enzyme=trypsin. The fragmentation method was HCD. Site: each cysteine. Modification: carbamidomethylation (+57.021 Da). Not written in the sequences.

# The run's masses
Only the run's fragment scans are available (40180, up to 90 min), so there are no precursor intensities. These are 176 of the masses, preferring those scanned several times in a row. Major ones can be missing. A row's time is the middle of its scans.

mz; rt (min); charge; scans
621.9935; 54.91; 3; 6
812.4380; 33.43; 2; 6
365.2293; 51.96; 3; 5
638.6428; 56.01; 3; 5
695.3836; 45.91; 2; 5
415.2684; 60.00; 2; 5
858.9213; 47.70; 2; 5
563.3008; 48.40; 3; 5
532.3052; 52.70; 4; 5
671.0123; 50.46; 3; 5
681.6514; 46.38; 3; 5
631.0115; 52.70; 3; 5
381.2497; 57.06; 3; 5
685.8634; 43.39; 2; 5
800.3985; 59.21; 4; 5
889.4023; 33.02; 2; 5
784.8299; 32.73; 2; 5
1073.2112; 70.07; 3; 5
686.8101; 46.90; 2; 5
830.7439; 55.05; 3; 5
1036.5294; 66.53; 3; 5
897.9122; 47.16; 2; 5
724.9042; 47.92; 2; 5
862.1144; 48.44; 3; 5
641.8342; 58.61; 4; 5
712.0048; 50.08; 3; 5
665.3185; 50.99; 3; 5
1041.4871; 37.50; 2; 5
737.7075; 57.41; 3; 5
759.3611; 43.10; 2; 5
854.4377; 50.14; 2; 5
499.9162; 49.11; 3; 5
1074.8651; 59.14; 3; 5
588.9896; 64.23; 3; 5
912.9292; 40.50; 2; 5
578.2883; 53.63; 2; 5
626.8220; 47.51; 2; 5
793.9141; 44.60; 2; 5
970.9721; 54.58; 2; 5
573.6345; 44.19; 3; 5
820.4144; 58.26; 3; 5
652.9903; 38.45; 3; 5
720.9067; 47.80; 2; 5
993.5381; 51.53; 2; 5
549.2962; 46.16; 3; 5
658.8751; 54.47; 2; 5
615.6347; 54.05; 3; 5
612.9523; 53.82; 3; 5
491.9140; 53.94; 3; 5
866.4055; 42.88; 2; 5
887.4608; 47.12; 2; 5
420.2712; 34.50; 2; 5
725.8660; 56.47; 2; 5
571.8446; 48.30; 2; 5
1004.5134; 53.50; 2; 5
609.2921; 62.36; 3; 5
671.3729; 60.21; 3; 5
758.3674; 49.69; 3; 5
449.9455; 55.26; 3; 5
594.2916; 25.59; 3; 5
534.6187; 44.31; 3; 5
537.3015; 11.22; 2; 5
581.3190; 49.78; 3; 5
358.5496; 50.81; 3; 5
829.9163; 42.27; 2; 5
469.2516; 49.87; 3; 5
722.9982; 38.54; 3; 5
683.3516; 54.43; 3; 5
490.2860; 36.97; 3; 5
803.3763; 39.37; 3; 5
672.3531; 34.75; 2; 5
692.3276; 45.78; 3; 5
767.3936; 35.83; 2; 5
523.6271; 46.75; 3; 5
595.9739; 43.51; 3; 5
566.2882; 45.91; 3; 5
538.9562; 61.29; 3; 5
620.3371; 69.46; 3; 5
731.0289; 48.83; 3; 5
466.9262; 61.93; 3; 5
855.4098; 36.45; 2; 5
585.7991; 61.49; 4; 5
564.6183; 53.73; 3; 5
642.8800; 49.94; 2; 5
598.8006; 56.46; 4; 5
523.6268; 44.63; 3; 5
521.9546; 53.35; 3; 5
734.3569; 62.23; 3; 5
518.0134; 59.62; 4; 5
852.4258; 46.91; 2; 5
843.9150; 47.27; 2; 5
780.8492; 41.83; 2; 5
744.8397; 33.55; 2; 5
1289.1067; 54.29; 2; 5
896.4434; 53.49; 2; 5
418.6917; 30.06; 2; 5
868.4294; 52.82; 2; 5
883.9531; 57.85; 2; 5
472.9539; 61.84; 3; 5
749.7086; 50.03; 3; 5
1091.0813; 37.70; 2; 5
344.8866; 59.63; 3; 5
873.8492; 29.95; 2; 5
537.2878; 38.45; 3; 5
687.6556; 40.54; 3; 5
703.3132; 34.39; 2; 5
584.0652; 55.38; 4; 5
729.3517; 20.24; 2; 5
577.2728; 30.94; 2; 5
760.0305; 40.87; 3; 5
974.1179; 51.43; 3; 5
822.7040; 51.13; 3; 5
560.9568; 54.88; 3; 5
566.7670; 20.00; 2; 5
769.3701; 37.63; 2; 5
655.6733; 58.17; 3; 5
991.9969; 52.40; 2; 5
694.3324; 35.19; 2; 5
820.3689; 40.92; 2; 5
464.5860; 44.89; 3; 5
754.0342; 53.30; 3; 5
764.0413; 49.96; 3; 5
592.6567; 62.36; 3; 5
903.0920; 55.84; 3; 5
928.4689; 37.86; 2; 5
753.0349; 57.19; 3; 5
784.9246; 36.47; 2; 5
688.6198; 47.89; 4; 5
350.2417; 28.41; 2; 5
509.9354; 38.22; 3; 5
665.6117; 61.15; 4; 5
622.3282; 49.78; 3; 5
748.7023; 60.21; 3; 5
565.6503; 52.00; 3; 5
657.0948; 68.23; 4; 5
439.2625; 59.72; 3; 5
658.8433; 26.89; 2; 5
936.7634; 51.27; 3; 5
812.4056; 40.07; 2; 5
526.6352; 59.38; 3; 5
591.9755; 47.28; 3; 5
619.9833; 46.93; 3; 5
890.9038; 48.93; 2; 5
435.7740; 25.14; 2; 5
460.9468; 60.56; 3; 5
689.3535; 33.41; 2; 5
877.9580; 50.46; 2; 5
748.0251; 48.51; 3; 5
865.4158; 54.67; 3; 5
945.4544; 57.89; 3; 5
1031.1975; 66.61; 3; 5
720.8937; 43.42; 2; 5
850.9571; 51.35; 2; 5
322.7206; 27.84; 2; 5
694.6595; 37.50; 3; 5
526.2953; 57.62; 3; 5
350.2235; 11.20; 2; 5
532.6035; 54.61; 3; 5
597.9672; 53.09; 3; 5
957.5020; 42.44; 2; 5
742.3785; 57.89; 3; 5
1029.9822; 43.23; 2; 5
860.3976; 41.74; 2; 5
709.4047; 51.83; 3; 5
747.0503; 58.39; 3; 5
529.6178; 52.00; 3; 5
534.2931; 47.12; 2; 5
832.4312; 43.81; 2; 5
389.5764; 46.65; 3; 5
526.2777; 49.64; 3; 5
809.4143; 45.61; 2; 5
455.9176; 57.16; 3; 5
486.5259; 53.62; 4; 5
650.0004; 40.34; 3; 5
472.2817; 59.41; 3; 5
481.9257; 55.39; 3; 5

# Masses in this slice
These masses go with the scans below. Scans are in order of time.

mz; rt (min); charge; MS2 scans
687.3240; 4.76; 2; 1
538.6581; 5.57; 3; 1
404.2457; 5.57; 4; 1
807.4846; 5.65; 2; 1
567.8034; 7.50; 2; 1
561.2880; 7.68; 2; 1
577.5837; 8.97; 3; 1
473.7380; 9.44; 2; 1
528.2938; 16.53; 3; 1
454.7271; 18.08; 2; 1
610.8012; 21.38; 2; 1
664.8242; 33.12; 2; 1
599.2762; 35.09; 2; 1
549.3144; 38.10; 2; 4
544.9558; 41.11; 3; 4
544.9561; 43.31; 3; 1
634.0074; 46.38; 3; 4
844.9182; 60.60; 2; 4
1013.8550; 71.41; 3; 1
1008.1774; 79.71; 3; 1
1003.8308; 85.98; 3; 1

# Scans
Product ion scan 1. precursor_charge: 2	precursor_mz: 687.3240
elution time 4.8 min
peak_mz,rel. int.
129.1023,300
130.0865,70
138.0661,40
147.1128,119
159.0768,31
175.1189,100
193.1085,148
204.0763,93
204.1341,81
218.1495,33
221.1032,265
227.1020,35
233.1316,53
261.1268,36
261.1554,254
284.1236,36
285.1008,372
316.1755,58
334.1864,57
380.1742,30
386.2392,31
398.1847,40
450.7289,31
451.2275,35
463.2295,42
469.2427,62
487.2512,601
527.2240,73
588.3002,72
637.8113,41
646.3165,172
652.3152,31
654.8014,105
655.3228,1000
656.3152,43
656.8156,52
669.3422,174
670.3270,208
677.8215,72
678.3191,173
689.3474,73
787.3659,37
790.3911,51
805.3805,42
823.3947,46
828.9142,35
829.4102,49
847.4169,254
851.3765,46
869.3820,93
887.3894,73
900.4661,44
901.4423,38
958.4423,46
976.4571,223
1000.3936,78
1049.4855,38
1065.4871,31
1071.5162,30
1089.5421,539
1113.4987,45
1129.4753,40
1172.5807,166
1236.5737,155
Fragment matches: 147.1128 = y1; 204.1341 = y2; 261.1554 = y3; 487.2512 = y5; 588.3002 = y6; 689.3474 = y7; 790.3911 = y8; 847.4169 = y9; 976.4571 = y10; 1089.5421 = y11; 1236.5737 = y12; 285.1008 = b2; 398.1847 = b3; 527.2240 = b4; 887.3894 = b8; 1113.4987 = b10; 129.1023 = y1-H2O; 130.0865 = y1-NH3; 469.2427 = y5-H2O; 829.4102 = y9-H2O; 958.4423 = y10-H2O; 1172.5807 = y12-CH4SO; 221.1032 = b2-CH4SO; 334.1864 = b3-CH4SO; 380.1742 = b3-H2O; 463.2295 = b4-CH4SO; 823.3947 = b8-CH4SO; 869.3820 = b8-H2O; 1049.4855 = b10-CH4SO; 655.3228 = p-CH4SO^2; 678.3191 = p-H2O^2; 159.0768 = int GT; 227.1020 = int PE; 233.1316 = int M[Oxidation]L-CO; 261.1268 = int M[Oxidation]L; 284.1236 = int PEG
Possible identities:
  HM[Oxidation]LEGTTTPEGGK | 0.99

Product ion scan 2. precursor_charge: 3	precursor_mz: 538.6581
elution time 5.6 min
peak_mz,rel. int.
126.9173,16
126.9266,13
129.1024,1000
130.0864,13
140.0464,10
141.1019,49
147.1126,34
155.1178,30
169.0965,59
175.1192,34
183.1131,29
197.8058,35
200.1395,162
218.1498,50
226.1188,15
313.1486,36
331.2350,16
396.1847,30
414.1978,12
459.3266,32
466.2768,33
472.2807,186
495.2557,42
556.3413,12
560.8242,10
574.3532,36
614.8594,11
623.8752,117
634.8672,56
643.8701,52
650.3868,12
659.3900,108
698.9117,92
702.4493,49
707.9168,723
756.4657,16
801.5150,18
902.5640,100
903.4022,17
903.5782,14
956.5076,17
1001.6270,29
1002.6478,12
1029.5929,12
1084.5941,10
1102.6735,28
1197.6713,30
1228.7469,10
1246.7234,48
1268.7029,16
Fragment matches: 147.1126 = y1; 218.1498 = y2; 331.2350 = y3; 459.3266 = y4; 574.3532 = y5; 702.4493 = y6; 801.5150 = y7; 902.5640 = y8; 1001.6270 = y9; 1102.6735 = y10; 1246.7234 = y12; 623.8752 = y12^2; 659.3900 = y13^2; 707.9168 = y14^2; 472.2807 = y14^3; 200.1395 = b2; 698.9117 = b14^2; 129.1024 = y1-H2O; 130.0864 = y1-NH3; 556.3413 = y5-H2O; 614.8594 = y12-H2O^2; 650.3868 = y13-H2O^2; 183.1131 = b2-NH3; 495.2557 = b6-NH3; 141.1019 = int PA-CO; 169.0965 = int PA; 226.1188 = int PAG; 313.1486 = int PAGS; 414.1978 = int PAGST
Possible identities:
  AKPAGSTVTVKDKLAK | 0.99

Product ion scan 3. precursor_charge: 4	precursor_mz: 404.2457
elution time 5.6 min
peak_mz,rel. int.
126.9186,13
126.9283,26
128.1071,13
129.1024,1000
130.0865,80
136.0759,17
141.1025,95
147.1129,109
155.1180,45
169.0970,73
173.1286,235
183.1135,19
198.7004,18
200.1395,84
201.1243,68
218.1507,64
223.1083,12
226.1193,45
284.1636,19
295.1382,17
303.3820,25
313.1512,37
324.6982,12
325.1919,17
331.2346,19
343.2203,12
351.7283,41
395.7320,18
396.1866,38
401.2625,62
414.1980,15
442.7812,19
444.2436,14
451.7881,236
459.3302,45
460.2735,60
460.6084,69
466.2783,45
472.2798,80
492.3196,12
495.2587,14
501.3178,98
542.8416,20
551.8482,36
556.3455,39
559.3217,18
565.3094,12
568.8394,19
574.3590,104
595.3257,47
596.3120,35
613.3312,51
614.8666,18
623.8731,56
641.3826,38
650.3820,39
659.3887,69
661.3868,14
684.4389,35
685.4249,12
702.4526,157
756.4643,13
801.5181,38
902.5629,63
Same neutral mass as scan 2, in a different charge state and at about the same time. Recurring here: that scan's y4, y5, y6, y7, y8, y12^2, y13^2 and y14^3.
Fragment matches: 147.1129 = y1; 218.1507 = y2; 331.2346 = y3; 459.3302 = y4; 574.3590 = y5; 702.4526 = y6; 351.7283 = y6^2; 801.5181 = y7; 401.2625 = y7^2; 902.5629 = y8; 451.7881 = y8^2; 501.3178 = y9^2; 551.8482 = y10^2; 623.8731 = y12^2; 659.3887 = y13^2; 472.2798 = y14^3; 200.1395 = b2; 613.3312 = b7; 466.2783 = b14^3; 129.1024 = y1-H2O; 130.0865 = y1-NH3; 201.1243 = y2-NH3; 556.3455 = y5-H2O; 684.4389 = y6-H2O; 685.4249 = y6-NH3; 343.2203 = y6-NH3^2; 442.7812 = y8-H2O^2; 492.3196 = y9-H2O^2; 542.8416 = y10-H2O^2; 614.8666 = y12-H2O^2; 650.3820 = y13-H2O^2; 183.1135 = b2-NH3; 495.2587 = b6-NH3; 595.3257 = b7-H2O; 596.3120 = b7-NH3; 141.1025 = int PA-CO; 169.0970 = int PA; 226.1193 = int PAG; 313.1512 = int PAGS; 414.1980 = int PAGST; 444.2436 = int TVKD
Possible identities:
  AKPAGSTVTVKDKLAK | 0.99

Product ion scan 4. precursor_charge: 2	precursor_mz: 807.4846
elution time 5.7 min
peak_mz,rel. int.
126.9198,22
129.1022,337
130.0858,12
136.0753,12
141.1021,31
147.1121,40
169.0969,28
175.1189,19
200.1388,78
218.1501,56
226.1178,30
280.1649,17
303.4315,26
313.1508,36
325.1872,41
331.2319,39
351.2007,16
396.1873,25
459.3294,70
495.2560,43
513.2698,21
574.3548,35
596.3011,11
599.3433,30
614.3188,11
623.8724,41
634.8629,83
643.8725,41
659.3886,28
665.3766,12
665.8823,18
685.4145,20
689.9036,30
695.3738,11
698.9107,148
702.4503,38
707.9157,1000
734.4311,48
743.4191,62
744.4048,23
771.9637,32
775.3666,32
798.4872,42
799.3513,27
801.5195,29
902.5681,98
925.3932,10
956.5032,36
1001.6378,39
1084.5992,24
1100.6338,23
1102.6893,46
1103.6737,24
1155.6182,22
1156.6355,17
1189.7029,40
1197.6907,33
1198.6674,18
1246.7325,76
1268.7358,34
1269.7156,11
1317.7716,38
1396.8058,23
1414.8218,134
Same neutral mass as scan 3, at another charge and at about the same time. Shared peaks include that scan's y3, y4, y5, y6, y7, y8, y12^2 and y13^2.
Fragment matches: 147.1121 = y1; 218.1501 = y2; 331.2319 = y3; 459.3294 = y4; 574.3548 = y5; 702.4503 = y6; 801.5195 = y7; 902.5681 = y8; 1001.6378 = y9; 1102.6893 = y10; 1189.7029 = y11; 1246.7325 = y12; 623.8724 = y12^2; 1317.7716 = y13; 659.3886 = y13^2; 1414.8218 = y14; 707.9157 = y14^2; 771.9637 = y15^2; 200.1388 = b2; 1396.8058 = b14; 698.9107 = b14^2; 734.4311 = b15^2; 129.1022 = y1-H2O; 130.0858 = y1-NH3; 685.4145 = y6-NH3; 280.1649 = b3-NH3; 351.2007 = b4-NH3; 495.2560 = b6-NH3; 596.3011 = b7-NH3; 695.3738 = b8-NH3; 689.9036 = b14-H2O^2; 798.4872 = p-H2O^2; 141.1021 = int PA-CO; 169.0969 = int PA; 226.1178 = int PAG; 313.1508 = int PAGS; 513.2698 = int PAGSTV
Possible identities:
  AKPAGSTVTVKDKLAK | 0.99

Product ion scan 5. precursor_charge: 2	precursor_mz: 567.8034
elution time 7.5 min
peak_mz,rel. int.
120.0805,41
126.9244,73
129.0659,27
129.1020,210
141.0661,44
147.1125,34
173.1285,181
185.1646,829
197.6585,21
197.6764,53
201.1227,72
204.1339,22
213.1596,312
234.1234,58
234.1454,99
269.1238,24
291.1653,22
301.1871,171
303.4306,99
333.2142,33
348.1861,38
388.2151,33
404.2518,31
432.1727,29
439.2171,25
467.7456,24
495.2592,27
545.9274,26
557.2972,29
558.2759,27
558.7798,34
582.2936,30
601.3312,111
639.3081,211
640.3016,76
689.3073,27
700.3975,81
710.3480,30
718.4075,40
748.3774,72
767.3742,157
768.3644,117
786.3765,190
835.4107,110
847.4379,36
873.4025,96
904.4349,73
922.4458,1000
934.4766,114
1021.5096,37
Fragment matches: 147.1125 = y1; 234.1454 = y2; 333.2142 = y3; 404.2518 = y4; 748.3774 = y7; 835.4107 = y8; 922.4458 = y9; 1021.5096 = y10; 213.1596 = b2; 129.1020 = y1-H2O; 904.4349 = y9-H2O; 185.1646 = a2; 432.1727 = int SSQE
Possible identities:
  LVSSSQEAVSK | 0.99

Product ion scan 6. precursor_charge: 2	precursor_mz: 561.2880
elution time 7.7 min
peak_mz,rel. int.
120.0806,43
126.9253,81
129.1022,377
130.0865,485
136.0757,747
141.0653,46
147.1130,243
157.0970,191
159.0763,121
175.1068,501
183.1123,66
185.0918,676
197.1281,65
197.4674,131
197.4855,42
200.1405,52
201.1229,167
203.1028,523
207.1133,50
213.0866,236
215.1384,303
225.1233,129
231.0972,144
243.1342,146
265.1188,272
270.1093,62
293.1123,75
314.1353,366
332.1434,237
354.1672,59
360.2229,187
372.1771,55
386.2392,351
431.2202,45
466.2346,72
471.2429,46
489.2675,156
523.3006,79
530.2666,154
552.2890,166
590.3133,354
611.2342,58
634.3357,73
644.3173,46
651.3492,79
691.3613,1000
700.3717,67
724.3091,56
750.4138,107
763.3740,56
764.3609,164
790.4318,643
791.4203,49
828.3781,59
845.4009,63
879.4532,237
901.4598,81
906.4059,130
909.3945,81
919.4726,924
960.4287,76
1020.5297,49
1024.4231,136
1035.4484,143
Fragment matches: 147.1130 = y1; 360.2229 = y3; 489.2675 = y4; 590.3133 = y5; 691.3613 = y6; 790.4318 = y7; 919.4726 = y8; 1020.5297 = y9; 203.1028 = b2; 332.1434 = b3; 431.2202 = b4; 129.1022 = y1-H2O; 130.0865 = y1-NH3; 901.4598 = y8-H2O; 185.0918 = b2-H2O; 314.1353 = b3-H2O; 175.1068 = a2; 552.2890 = p-H2O^2; 183.1123 = int VT-H2O; 201.1229 = int VT; 213.0866 = int TE-H2O; 231.0972 = int TE
Possible identities:
  TTEVTTENVK | 0.99

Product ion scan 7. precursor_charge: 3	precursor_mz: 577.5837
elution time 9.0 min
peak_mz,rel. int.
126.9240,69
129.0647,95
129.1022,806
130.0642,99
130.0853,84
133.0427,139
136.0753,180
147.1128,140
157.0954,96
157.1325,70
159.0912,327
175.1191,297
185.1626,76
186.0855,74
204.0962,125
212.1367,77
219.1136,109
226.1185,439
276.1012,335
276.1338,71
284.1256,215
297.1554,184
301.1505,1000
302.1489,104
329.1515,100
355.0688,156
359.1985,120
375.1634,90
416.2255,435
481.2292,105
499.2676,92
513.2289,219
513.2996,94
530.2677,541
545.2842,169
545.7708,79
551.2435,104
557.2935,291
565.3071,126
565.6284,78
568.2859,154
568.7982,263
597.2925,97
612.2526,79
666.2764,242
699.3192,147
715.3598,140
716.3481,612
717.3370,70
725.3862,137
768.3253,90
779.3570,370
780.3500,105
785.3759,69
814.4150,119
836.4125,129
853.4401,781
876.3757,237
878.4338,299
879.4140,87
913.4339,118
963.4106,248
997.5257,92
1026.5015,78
Fragment matches: 175.1191 = y1; 359.1985 = y3; 416.2255 = y4; 530.2677 = y5; 716.3481 = y6; 876.3757 = y7; 963.4106 = y8; 276.1338 = b2; 768.3253 = b7; 699.3192 = y6-NH3; 133.0427 = immonium C(cam); 136.0753 = immonium Y; 159.0912 = immonium W
Possible identities:
  M[Oxidation]KYSGGQSCWNGPSR | 0.99

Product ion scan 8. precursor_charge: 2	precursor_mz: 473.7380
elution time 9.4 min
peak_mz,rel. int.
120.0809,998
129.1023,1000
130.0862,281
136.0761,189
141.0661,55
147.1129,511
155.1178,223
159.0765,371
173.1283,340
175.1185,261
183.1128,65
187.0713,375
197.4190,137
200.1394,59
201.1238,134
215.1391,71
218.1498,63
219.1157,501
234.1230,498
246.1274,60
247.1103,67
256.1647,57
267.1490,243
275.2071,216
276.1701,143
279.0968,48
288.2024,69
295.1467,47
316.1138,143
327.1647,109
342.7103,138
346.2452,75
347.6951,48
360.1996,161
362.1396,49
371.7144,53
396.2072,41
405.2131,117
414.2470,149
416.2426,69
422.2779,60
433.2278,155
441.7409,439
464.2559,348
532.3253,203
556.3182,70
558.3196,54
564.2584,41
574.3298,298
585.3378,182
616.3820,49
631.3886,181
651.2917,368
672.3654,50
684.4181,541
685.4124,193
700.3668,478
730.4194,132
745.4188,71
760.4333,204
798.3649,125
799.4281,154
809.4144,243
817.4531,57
Fragment matches: 147.1129 = y1; 275.2071 = y2; 422.2779 = y3; 585.3378 = y4; 700.3668 = y5; 799.4281 = y6; 247.1103 = b2; 362.1396 = b3; 129.1023 = y1-H2O; 130.0862 = y1-NH3; 183.1128 = b2-CH4SO; 219.1157 = a2; 441.7409 = p-CH4SO^2; 120.0809 = immonium F; 136.0761 = immonium Y
Possible identities:
  M[Oxidation]VDYFKK | 0.99

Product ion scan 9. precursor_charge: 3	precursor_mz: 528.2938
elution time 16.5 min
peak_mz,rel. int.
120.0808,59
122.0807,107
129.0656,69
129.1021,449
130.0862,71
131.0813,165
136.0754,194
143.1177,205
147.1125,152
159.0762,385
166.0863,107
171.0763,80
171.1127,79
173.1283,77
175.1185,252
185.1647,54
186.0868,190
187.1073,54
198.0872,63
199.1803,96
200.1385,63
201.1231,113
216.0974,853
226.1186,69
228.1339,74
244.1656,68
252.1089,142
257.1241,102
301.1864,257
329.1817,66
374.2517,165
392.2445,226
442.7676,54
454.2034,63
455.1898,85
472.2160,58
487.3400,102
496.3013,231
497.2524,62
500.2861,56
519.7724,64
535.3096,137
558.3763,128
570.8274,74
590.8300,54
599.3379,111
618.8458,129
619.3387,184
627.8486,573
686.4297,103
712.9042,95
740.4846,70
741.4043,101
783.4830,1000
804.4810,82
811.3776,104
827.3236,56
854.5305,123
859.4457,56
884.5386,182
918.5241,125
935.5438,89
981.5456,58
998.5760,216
Fragment matches: 175.1185 = y1; 374.2517 = y3; 487.3400 = y4; 558.3763 = y5; 686.4297 = y6; 783.4830 = y7; 392.2445 = y7^2; 884.5386 = y8; 442.7676 = y8^2; 998.5760 = y9; 535.3096 = y10^2; 570.8274 = y11^2; 599.3379 = y12^2; 627.8486 = y13^2; 712.9042 = y15^2; 741.4043 = y16^2; 159.0762 = b2; 216.0974 = b3; 329.1817 = b4; 981.5456 = y9-NH3; 590.8300 = y12-NH3^2; 618.8458 = y13-H2O^2; 619.3387 = y13-NH3^2; 198.0872 = b3-H2O; 131.0813 = a2; 301.1864 = a4; 129.0656 = int GA; 143.1177 = int GL-CO; 171.1127 = int GL; 186.0868 = int AN; 200.1385 = int AK; 226.1186 = int PQ; 228.1339 = int GGL; 257.1241 = int AAN
Possible identities:
  TGGLGGAANTPQAIAKR | 0.99

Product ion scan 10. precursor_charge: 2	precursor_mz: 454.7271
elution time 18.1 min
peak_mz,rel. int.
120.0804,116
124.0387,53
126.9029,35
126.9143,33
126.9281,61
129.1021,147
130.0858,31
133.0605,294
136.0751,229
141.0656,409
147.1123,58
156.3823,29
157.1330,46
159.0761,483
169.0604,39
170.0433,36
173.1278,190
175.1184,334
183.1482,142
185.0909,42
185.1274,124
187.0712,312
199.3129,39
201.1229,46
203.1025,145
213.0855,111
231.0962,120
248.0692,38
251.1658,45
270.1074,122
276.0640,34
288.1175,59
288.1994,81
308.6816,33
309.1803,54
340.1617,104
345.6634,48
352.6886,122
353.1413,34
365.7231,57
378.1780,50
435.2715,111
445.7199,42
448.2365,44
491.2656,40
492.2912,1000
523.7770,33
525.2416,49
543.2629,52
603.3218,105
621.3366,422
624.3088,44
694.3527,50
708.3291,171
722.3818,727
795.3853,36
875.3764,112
Fragment matches: 175.1184 = y1; 288.1994 = y2; 435.2715 = y3; 492.2912 = y4; 621.3366 = y5; 722.3818 = y6; 187.0712 = b2; 288.1175 = b3; 603.3218 = y5-H2O; 352.6886 = y6-H2O^2; 169.0604 = b2-H2O; 270.1074 = b3-H2O; 159.0761 = a2; 445.7199 = p-H2O^2; 203.1025 = int ET-CO; 213.0855 = int ET-H2O; 231.0962 = int ET; 120.0804 = immonium F
Possible identities:
  GETEGFIR | 0.99

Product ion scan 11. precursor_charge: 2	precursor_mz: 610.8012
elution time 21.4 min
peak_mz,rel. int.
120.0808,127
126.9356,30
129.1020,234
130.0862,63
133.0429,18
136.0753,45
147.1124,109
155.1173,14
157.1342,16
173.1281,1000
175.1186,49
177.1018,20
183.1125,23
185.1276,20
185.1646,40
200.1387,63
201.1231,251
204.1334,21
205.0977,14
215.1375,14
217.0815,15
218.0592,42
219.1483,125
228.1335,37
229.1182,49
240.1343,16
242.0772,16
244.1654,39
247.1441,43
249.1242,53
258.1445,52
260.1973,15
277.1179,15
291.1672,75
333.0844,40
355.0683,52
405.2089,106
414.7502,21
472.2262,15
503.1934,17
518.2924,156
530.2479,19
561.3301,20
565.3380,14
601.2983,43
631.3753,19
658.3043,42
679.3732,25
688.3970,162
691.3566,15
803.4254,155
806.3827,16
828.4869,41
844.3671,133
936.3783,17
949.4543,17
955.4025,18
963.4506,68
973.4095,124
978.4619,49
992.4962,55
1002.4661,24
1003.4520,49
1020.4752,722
Fragment matches: 147.1124 = y1; 204.1334 = y2; 291.1672 = y3; 405.2089 = y4; 518.2924 = y5; 631.3753 = y6; 688.3970 = y7; 803.4254 = y8; 963.4506 = y9; 1020.4752 = y10; 201.1231 = b2; 258.1445 = b3; 129.1020 = y1-H2O; 130.0862 = y1-NH3; 1002.4661 = y10-H2O; 1003.4520 = y10-NH3; 183.1125 = b2-H2O; 240.1343 = b3-H2O; 173.1281 = a2; 200.1387 = int LN-CO; 218.0592 = int GC; 228.1335 = int LN; 333.0844 = int GCD; 133.0429 = immonium C(cam)
Possible identities:
  TVGCDGILNSGK | 0.99

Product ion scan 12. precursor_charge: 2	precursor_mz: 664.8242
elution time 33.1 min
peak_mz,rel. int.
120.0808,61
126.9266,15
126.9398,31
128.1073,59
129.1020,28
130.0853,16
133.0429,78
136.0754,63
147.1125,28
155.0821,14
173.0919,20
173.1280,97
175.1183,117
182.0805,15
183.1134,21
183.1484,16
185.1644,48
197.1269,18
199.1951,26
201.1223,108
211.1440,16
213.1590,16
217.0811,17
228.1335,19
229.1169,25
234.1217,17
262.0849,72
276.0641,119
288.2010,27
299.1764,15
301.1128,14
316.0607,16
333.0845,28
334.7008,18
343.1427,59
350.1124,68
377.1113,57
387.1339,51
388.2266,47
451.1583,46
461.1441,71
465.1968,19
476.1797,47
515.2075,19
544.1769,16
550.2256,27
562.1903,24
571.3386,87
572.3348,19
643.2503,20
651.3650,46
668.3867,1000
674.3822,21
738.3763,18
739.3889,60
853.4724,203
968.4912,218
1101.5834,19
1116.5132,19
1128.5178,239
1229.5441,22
Fragment matches: 175.1183 = y1; 288.2010 = y2; 571.3386 = y4; 668.3867 = y5; 334.7008 = y5^2; 853.4724 = y7; 968.4912 = y8; 1128.5178 = y9; 201.1223 = b2; 476.1797 = b4; 651.3650 = y5-NH3; 183.1134 = b2-H2O; 343.1427 = b3-H2O; 643.2503 = b6-H2O; 173.1280 = a2; 262.0849 = int TC; 276.0641 = int CD; 301.1128 = int DGQ; 333.0845 = int CDG; 377.1113 = int TCD; 461.1441 = int CDGQ; 133.0429 = immonium C(cam)
Possible identities:
  VTCDGQPPWLR | 0.99

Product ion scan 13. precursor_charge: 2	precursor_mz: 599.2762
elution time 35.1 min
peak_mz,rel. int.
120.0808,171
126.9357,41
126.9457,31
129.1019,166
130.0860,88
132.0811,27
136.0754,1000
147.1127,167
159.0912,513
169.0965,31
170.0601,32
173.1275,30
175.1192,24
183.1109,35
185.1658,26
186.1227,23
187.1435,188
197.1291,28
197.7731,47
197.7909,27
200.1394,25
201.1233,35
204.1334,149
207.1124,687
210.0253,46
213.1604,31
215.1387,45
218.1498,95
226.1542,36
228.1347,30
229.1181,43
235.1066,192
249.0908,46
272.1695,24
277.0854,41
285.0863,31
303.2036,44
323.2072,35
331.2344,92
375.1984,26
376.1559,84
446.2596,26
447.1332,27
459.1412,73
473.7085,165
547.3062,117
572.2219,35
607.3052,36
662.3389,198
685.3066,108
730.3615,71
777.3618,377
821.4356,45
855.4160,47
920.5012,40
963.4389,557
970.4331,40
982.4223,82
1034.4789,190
Fragment matches: 147.1127 = y1; 218.1498 = y2; 331.2344 = y3; 446.2596 = y4; 547.3062 = y5; 662.3389 = y6; 777.3618 = y7; 963.4389 = y8; 1034.4789 = y9; 235.1066 = b2; 129.1019 = y1-H2O; 130.0860 = y1-NH3; 200.1394 = y2-H2O; 201.1233 = y2-NH3; 473.7085 = y8-NH3^2; 207.1124 = a2; 229.1181 = int DL; 447.1332 = int DDTD; 136.0754 = immonium Y; 159.0912 = immonium W
Possible identities:
  YAWDDTDLAK | 0.99

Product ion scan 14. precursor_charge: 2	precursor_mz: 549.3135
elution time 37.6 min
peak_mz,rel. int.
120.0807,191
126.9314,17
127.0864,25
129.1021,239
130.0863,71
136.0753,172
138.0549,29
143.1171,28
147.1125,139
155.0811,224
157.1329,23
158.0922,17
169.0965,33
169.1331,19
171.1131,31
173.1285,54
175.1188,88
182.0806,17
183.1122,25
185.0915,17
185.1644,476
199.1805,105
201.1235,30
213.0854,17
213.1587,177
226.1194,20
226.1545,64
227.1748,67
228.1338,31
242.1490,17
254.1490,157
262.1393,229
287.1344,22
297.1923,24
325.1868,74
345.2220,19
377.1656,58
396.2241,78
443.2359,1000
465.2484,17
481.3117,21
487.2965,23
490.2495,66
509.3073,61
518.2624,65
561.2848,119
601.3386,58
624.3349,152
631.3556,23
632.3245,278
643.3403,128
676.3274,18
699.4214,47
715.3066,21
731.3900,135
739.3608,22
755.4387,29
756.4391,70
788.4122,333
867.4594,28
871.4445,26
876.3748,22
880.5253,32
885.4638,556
Fragment matches: 147.1125 = y1; 262.1393 = y2; 377.1656 = y3; 490.2495 = y4; 561.2848 = y5; 632.3245 = y6; 731.3900 = y7; 788.4122 = y8; 885.4638 = y9; 443.2359 = y9^2; 213.1587 = b2; 129.1021 = y1-H2O; 130.0863 = y1-NH3; 867.4594 = y9-H2O; 185.1644 = a2; 127.0864 = int PG-CO; 143.1171 = int VA-CO; 155.0811 = int PG; 171.1131 = int VA; 228.1338 = int GVA; 242.1490 = int VAA; 254.1490 = int PGV; 325.1868 = int PGVA; 396.2241 = int PGVAA; 509.3073 = int PGVAAL
Possible identities:
  VLPGVAALDDK | 0.99

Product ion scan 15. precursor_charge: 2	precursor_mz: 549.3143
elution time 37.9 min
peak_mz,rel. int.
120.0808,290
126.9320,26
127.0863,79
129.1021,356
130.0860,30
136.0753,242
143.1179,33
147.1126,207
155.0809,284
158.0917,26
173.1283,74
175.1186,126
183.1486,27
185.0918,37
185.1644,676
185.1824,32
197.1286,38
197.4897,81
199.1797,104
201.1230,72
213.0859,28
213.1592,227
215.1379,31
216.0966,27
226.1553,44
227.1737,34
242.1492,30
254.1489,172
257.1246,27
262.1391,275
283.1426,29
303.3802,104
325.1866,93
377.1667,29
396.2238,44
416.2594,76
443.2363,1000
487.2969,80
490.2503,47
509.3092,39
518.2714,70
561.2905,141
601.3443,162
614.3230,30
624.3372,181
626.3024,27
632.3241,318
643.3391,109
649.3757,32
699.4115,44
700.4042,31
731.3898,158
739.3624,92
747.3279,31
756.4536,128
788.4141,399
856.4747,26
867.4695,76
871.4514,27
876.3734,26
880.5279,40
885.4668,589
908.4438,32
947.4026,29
The same precursor as scan 14 and at about the same time. Recurring here: that scan's y3, y4, y5, y6, y7, y8, y9 and y9^2.
Fragment matches: 147.1126 = y1; 262.1391 = y2; 377.1667 = y3; 490.2503 = y4; 561.2905 = y5; 632.3241 = y6; 731.3898 = y7; 788.4141 = y8; 885.4668 = y9; 443.2363 = y9^2; 213.1592 = b2; 129.1021 = y1-H2O; 130.0860 = y1-NH3; 185.1644 = a2; 127.0863 = int PG-CO; 155.0809 = int PG; 242.1492 = int VAA; 254.1489 = int PGV; 325.1866 = int PGVA; 396.2238 = int PGVAA; 509.3092 = int PGVAAL
Possible identities:
  VLPGVAALDDK | 0.99

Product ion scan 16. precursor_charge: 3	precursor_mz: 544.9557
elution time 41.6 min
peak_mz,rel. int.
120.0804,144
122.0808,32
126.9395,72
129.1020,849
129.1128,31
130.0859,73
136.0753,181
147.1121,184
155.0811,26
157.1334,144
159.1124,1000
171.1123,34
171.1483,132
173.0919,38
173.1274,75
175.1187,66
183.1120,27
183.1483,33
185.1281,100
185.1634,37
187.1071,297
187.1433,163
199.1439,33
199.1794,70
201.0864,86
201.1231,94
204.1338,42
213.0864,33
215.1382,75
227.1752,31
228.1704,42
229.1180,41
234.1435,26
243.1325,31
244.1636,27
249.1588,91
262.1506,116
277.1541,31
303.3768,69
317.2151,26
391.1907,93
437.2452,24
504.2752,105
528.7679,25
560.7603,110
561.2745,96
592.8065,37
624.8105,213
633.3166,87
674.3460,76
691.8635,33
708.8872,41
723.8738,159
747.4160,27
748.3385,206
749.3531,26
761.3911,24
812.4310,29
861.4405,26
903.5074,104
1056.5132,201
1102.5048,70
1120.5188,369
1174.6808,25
Fragment matches: 147.1121 = y1; 317.2151 = y3; 159.1124 = y3^2; 761.3911 = y7; 1120.5188 = y10; 560.7603 = y10^2; 624.8105 = y11^2; 674.3460 = y12^2; 723.8738 = y13^2; 187.1071 = b2; 129.1020 = y1-H2O; 130.0859 = y1-NH3; 228.1704 = y2-H2O; 1056.5132 = y10-CH4SO; 1102.5048 = y10-H2O; 592.8065 = b11-NH3^2
Possible identities:
  SVVVKPDM[Oxidation]SLEDAVK | 0.99

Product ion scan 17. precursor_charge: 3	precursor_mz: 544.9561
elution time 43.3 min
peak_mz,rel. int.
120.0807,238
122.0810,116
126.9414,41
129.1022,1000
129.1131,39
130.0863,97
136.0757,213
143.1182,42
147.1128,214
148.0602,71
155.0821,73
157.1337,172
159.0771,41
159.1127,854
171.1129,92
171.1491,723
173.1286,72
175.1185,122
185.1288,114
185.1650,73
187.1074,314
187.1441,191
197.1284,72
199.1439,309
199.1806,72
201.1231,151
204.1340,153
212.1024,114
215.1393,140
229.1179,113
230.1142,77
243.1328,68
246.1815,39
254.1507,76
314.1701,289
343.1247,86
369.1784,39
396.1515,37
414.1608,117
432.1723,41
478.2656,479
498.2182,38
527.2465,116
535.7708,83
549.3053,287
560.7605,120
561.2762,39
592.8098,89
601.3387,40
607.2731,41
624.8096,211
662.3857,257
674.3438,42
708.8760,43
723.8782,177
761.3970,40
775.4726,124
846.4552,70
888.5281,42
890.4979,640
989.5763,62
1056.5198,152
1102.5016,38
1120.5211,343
Same precursor as scan 16, but 2 min later. The peaks in common include scan 16's y1, y3^2, y7, y10, y10^2, y11^2, y12^2 and y13^2.
Fragment matches: 147.1128 = y1; 246.1815 = y2; 159.1127 = y3^2; 761.3970 = y7; 1120.5211 = y10; 560.7605 = y10^2; 624.8096 = y11^2; 674.3438 = y12^2; 723.8782 = y13^2; 187.1074 = b2; 129.1022 = y1-H2O; 130.0863 = y1-NH3; 1056.5198 = y10-CH4SO; 1102.5016 = y10-H2O; 592.8098 = y11-CH4SO^2
Possible identities:
  SVVVKPDM[Oxidation]SLEDAVK | 0.99
Likely interfering peptide: VVDLLAPYAK [z=2] - 199.1439 = b2; 314.1701 = b3; 478.2656 = y4; 549.3053 = y5; 662.3857 = y6; 775.4726 = y7; 890.4979 = y8

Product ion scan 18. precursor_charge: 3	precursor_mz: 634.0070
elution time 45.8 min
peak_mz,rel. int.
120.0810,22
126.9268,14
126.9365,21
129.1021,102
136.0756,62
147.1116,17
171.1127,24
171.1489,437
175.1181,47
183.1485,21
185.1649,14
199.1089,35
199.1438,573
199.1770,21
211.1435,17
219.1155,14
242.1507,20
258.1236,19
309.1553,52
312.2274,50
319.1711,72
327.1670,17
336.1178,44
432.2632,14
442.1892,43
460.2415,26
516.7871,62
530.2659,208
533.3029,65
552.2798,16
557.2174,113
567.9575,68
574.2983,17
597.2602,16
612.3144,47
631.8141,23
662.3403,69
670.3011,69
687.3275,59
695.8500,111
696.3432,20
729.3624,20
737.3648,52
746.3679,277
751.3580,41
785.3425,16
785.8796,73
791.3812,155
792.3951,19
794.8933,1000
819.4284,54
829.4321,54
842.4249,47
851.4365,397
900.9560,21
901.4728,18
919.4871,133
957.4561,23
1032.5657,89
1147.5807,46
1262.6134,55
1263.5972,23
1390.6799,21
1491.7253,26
Fragment matches: 175.1181 = y1; 319.1711 = y3; 432.2632 = y4; 533.3029 = y5; 662.3403 = y6; 791.3812 = y7; 919.4871 = y8; 460.2415 = y8^2; 1032.5657 = y9; 516.7871 = y9^2; 1147.5807 = y10; 574.2983 = y10^2; 1262.6134 = y11; 631.8141 = y11^2; 1390.6799 = y12; 695.8500 = y12^2; 1491.7253 = y13; 746.3679 = y13^2; 794.8933 = y14^2; 530.2659 = y14^3; 851.4365 = y15^2; 567.9575 = y15^3; 900.9560 = y16^2; 199.1438 = b2; 312.2274 = b3; 901.4728 = y8-H2O; 687.3275 = y12-NH3^2; 737.3648 = y13-H2O^2; 785.8796 = y14-H2O^2; 842.4249 = y15-H2O^2; 171.1489 = a2; 171.1127 = int IG; 183.1485 = int LP-CO; 199.1089 = int PT; 211.1435 = int LP; 309.1553 = int PTQ-H2O; 327.1670 = int PTQ; 442.1892 = int PTQD; 557.2174 = int PTQDD; 670.3011 = int PTQDDI
Possible identities:
  VVLPTQDDIKEETIGSR | 0.99

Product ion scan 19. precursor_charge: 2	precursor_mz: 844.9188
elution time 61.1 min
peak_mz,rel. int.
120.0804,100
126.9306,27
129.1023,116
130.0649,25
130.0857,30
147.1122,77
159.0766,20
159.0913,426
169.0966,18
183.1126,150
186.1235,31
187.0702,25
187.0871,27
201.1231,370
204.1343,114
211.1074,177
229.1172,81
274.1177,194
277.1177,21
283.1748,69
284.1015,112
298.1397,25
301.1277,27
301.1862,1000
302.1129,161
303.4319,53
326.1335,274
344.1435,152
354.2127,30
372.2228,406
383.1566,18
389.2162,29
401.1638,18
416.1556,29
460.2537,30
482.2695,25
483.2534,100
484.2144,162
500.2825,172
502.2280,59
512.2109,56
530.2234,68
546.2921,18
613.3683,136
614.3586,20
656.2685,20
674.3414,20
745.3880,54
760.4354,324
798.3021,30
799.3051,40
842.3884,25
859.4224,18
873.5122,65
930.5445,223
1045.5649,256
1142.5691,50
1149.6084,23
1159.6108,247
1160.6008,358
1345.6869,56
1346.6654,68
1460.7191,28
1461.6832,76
Fragment matches: no ion series assigned
Possible identities: no confident match

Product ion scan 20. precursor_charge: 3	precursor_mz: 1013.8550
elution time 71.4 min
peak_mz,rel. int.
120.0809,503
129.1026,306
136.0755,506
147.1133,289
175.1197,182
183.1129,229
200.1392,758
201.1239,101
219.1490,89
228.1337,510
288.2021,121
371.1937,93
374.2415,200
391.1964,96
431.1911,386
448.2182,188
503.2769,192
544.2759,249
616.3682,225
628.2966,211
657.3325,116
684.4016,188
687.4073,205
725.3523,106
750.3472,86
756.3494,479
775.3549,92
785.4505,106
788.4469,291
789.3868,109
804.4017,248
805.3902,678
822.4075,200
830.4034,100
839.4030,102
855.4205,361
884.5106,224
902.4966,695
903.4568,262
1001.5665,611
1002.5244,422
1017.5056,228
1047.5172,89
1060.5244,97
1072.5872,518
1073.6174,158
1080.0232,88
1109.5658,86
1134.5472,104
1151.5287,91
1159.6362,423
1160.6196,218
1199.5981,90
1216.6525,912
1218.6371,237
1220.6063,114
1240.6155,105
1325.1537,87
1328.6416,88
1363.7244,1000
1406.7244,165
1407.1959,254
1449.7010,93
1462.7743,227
Fragment matches: 147.1133 = y1; 374.2415 = y3; 503.2769 = y4; 616.3682 = y5; 687.4073 = y6; 788.4469 = y7; 902.4966 = y8; 1001.5665 = y9; 1072.5872 = y10; 1159.6362 = y11; 1216.6525 = y12; 1363.7244 = y13; 1462.7743 = y14; 1109.5658 = y21^2; 1325.1537 = y25^2; 1406.7244 = y26^2; 228.1337 = b2; 391.1964 = b3; 448.2182 = b4; 822.4075 = b7; 1449.7010 = b13; 725.3523 = b13^2; 789.3868 = b14^2; 129.1026 = y1-H2O; 431.1911 = b4-NH3; 544.2759 = b5-NH3; 657.3325 = b6-H2O; 804.4017 = b7-H2O; 805.3902 = b7-NH3; 830.4034 = b15-NH3^2; 903.4568 = b16-H2O^2; 1060.5244 = b20-H2O^2; 200.1392 = a2; 628.2966 = int PSKEDA; 120.0809 = immonium F; 136.0755 = immonium Y
Possible identities:
  QVYGLNFPSKEDAQVFGSAVNTALENLK | 0.99

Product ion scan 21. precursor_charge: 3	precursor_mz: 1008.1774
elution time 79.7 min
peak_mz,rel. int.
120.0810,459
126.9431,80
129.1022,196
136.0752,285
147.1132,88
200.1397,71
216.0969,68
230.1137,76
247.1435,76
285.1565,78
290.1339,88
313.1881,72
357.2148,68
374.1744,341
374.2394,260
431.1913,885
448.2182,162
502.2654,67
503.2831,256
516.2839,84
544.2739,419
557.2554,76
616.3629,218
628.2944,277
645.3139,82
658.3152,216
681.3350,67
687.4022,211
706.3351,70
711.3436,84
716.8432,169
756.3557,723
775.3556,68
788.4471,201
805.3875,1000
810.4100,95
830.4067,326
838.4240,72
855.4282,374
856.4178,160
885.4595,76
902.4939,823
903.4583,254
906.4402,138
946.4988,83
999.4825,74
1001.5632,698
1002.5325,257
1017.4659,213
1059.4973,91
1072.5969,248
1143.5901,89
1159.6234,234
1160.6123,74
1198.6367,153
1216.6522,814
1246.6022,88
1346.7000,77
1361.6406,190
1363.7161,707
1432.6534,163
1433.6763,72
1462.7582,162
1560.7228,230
Against scan 20, this peptide measures about 17.03 Da lighter. The peaks in common include that scan's y6, y7, y8, y9, y10, y11, y12 and y13. Shifted by that mass, divided by the ion's charge: that scan's b4 to 431.1913, b7 to 805.3875, b13 to 1432.6534, b13^2 to 716.8432.
Fragment matches: 147.1132 = y1; 374.2394 = y3; 503.2831 = y4; 616.3629 = y5; 687.4022 = y6; 788.4471 = y7; 902.4939 = y8; 1001.5632 = y9; 1072.5969 = y10; 1159.6234 = y11; 1216.6522 = y12; 1363.7161 = y13; 374.1744 = b3; 431.1913 = b4; 544.2739 = b5; 658.3152 = b6; 805.3875 = b7; 1246.6022 = b11; 1361.6406 = b12; 681.3350 = b12^2; 1432.6534 = b13; 716.8432 = b13^2; 1560.7228 = b14; 830.4067 = b15^2; 129.1022 = y1-H2O; 357.2148 = y3-NH3; 885.4595 = y8-NH3; 1198.6367 = y12-H2O; 1346.7000 = y13-NH3; 516.2839 = a5; 216.0969 = int NT; 247.1435 = int VF; 285.1565 = int GLN; 313.1881 = int PSK; 448.2182 = int YGLN; 557.2554 = int PSKED; 628.2944 = int PSKEDA; 120.0810 = immonium F; 136.0752 = immonium Y
Possible identities:
  [Gln->pyro-Glu]-QVYGLNFPSKEDAQVFGSAVNTALENLK | 0.99

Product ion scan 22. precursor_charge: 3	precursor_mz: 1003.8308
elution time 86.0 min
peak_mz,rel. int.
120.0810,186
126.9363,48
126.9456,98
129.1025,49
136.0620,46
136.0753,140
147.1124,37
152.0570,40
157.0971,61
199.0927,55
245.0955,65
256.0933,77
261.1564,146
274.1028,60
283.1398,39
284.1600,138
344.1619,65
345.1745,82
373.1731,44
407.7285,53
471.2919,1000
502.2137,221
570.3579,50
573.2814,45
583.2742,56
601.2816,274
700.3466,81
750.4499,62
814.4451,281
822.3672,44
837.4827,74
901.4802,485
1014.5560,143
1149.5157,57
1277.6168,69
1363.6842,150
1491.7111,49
Fragment matches: 147.1124 = y1; 261.1564 = y2; 471.2919 = y4; 570.3579 = y5; 814.4451 = y7; 407.7285 = y7^2; 901.4802 = y8; 1014.5560 = y9; 1363.6842 = y12; 274.1028 = b3; 373.1731 = b4; 502.2137 = b5; 601.2816 = b6; 700.3466 = b7; 129.1025 = y1-H2O; 750.4499 = y7-CH4SO; 837.4827 = y8-CH4SO; 256.0933 = b3-H2O; 583.2742 = b6-H2O; 345.1745 = a4; 157.0971 = int GV; 245.0955 = int PM[Oxidation]; 344.1619 = int PM[Oxidation]V; 120.0810 = immonium F
Possible identities:
  DTGVEVVSFDDLLQQSDFISPM[Oxidation]VPLNK | 0.99

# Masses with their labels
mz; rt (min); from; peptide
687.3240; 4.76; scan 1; HM[Oxidation]LEGTTTPEGGK
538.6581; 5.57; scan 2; AKPAGSTVTVKDKLAK
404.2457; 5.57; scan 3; AKPAGSTVTVKDKLAK
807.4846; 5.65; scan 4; AKPAGSTVTVKDKLAK
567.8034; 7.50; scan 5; LVSSSQEAVSK
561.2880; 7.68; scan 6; TTEVTTENVK
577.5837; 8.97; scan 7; M[Oxidation]KYSGGQSCWNGPSR
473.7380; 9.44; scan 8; M[Oxidation]VDYFKK
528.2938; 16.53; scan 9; TGGLGGAANTPQAIAKR
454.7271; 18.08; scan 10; GETEGFIR
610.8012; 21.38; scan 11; TVGCDGILNSGK
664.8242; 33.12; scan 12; VTCDGQPPWLR
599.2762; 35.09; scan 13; YAWDDTDLAK
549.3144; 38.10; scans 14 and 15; VLPGVAALDDK
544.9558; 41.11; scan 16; SVVVKPDM[Oxidation]SLEDAVK
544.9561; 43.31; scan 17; SVVVKPDM[Oxidation]SLEDAVK
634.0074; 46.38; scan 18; VVLPTQDDIKEETIGSR
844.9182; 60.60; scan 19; unassigned
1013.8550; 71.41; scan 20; QVYGLNFPSKEDAQVFGSAVNTALENLK
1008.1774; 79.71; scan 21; [Gln->pyro-Glu]-QVYGLNFPSKEDAQVFGSAVNTALENLK
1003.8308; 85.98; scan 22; DTGVEVVSFDDLLQQSDFISPM[Oxidation]VPLNK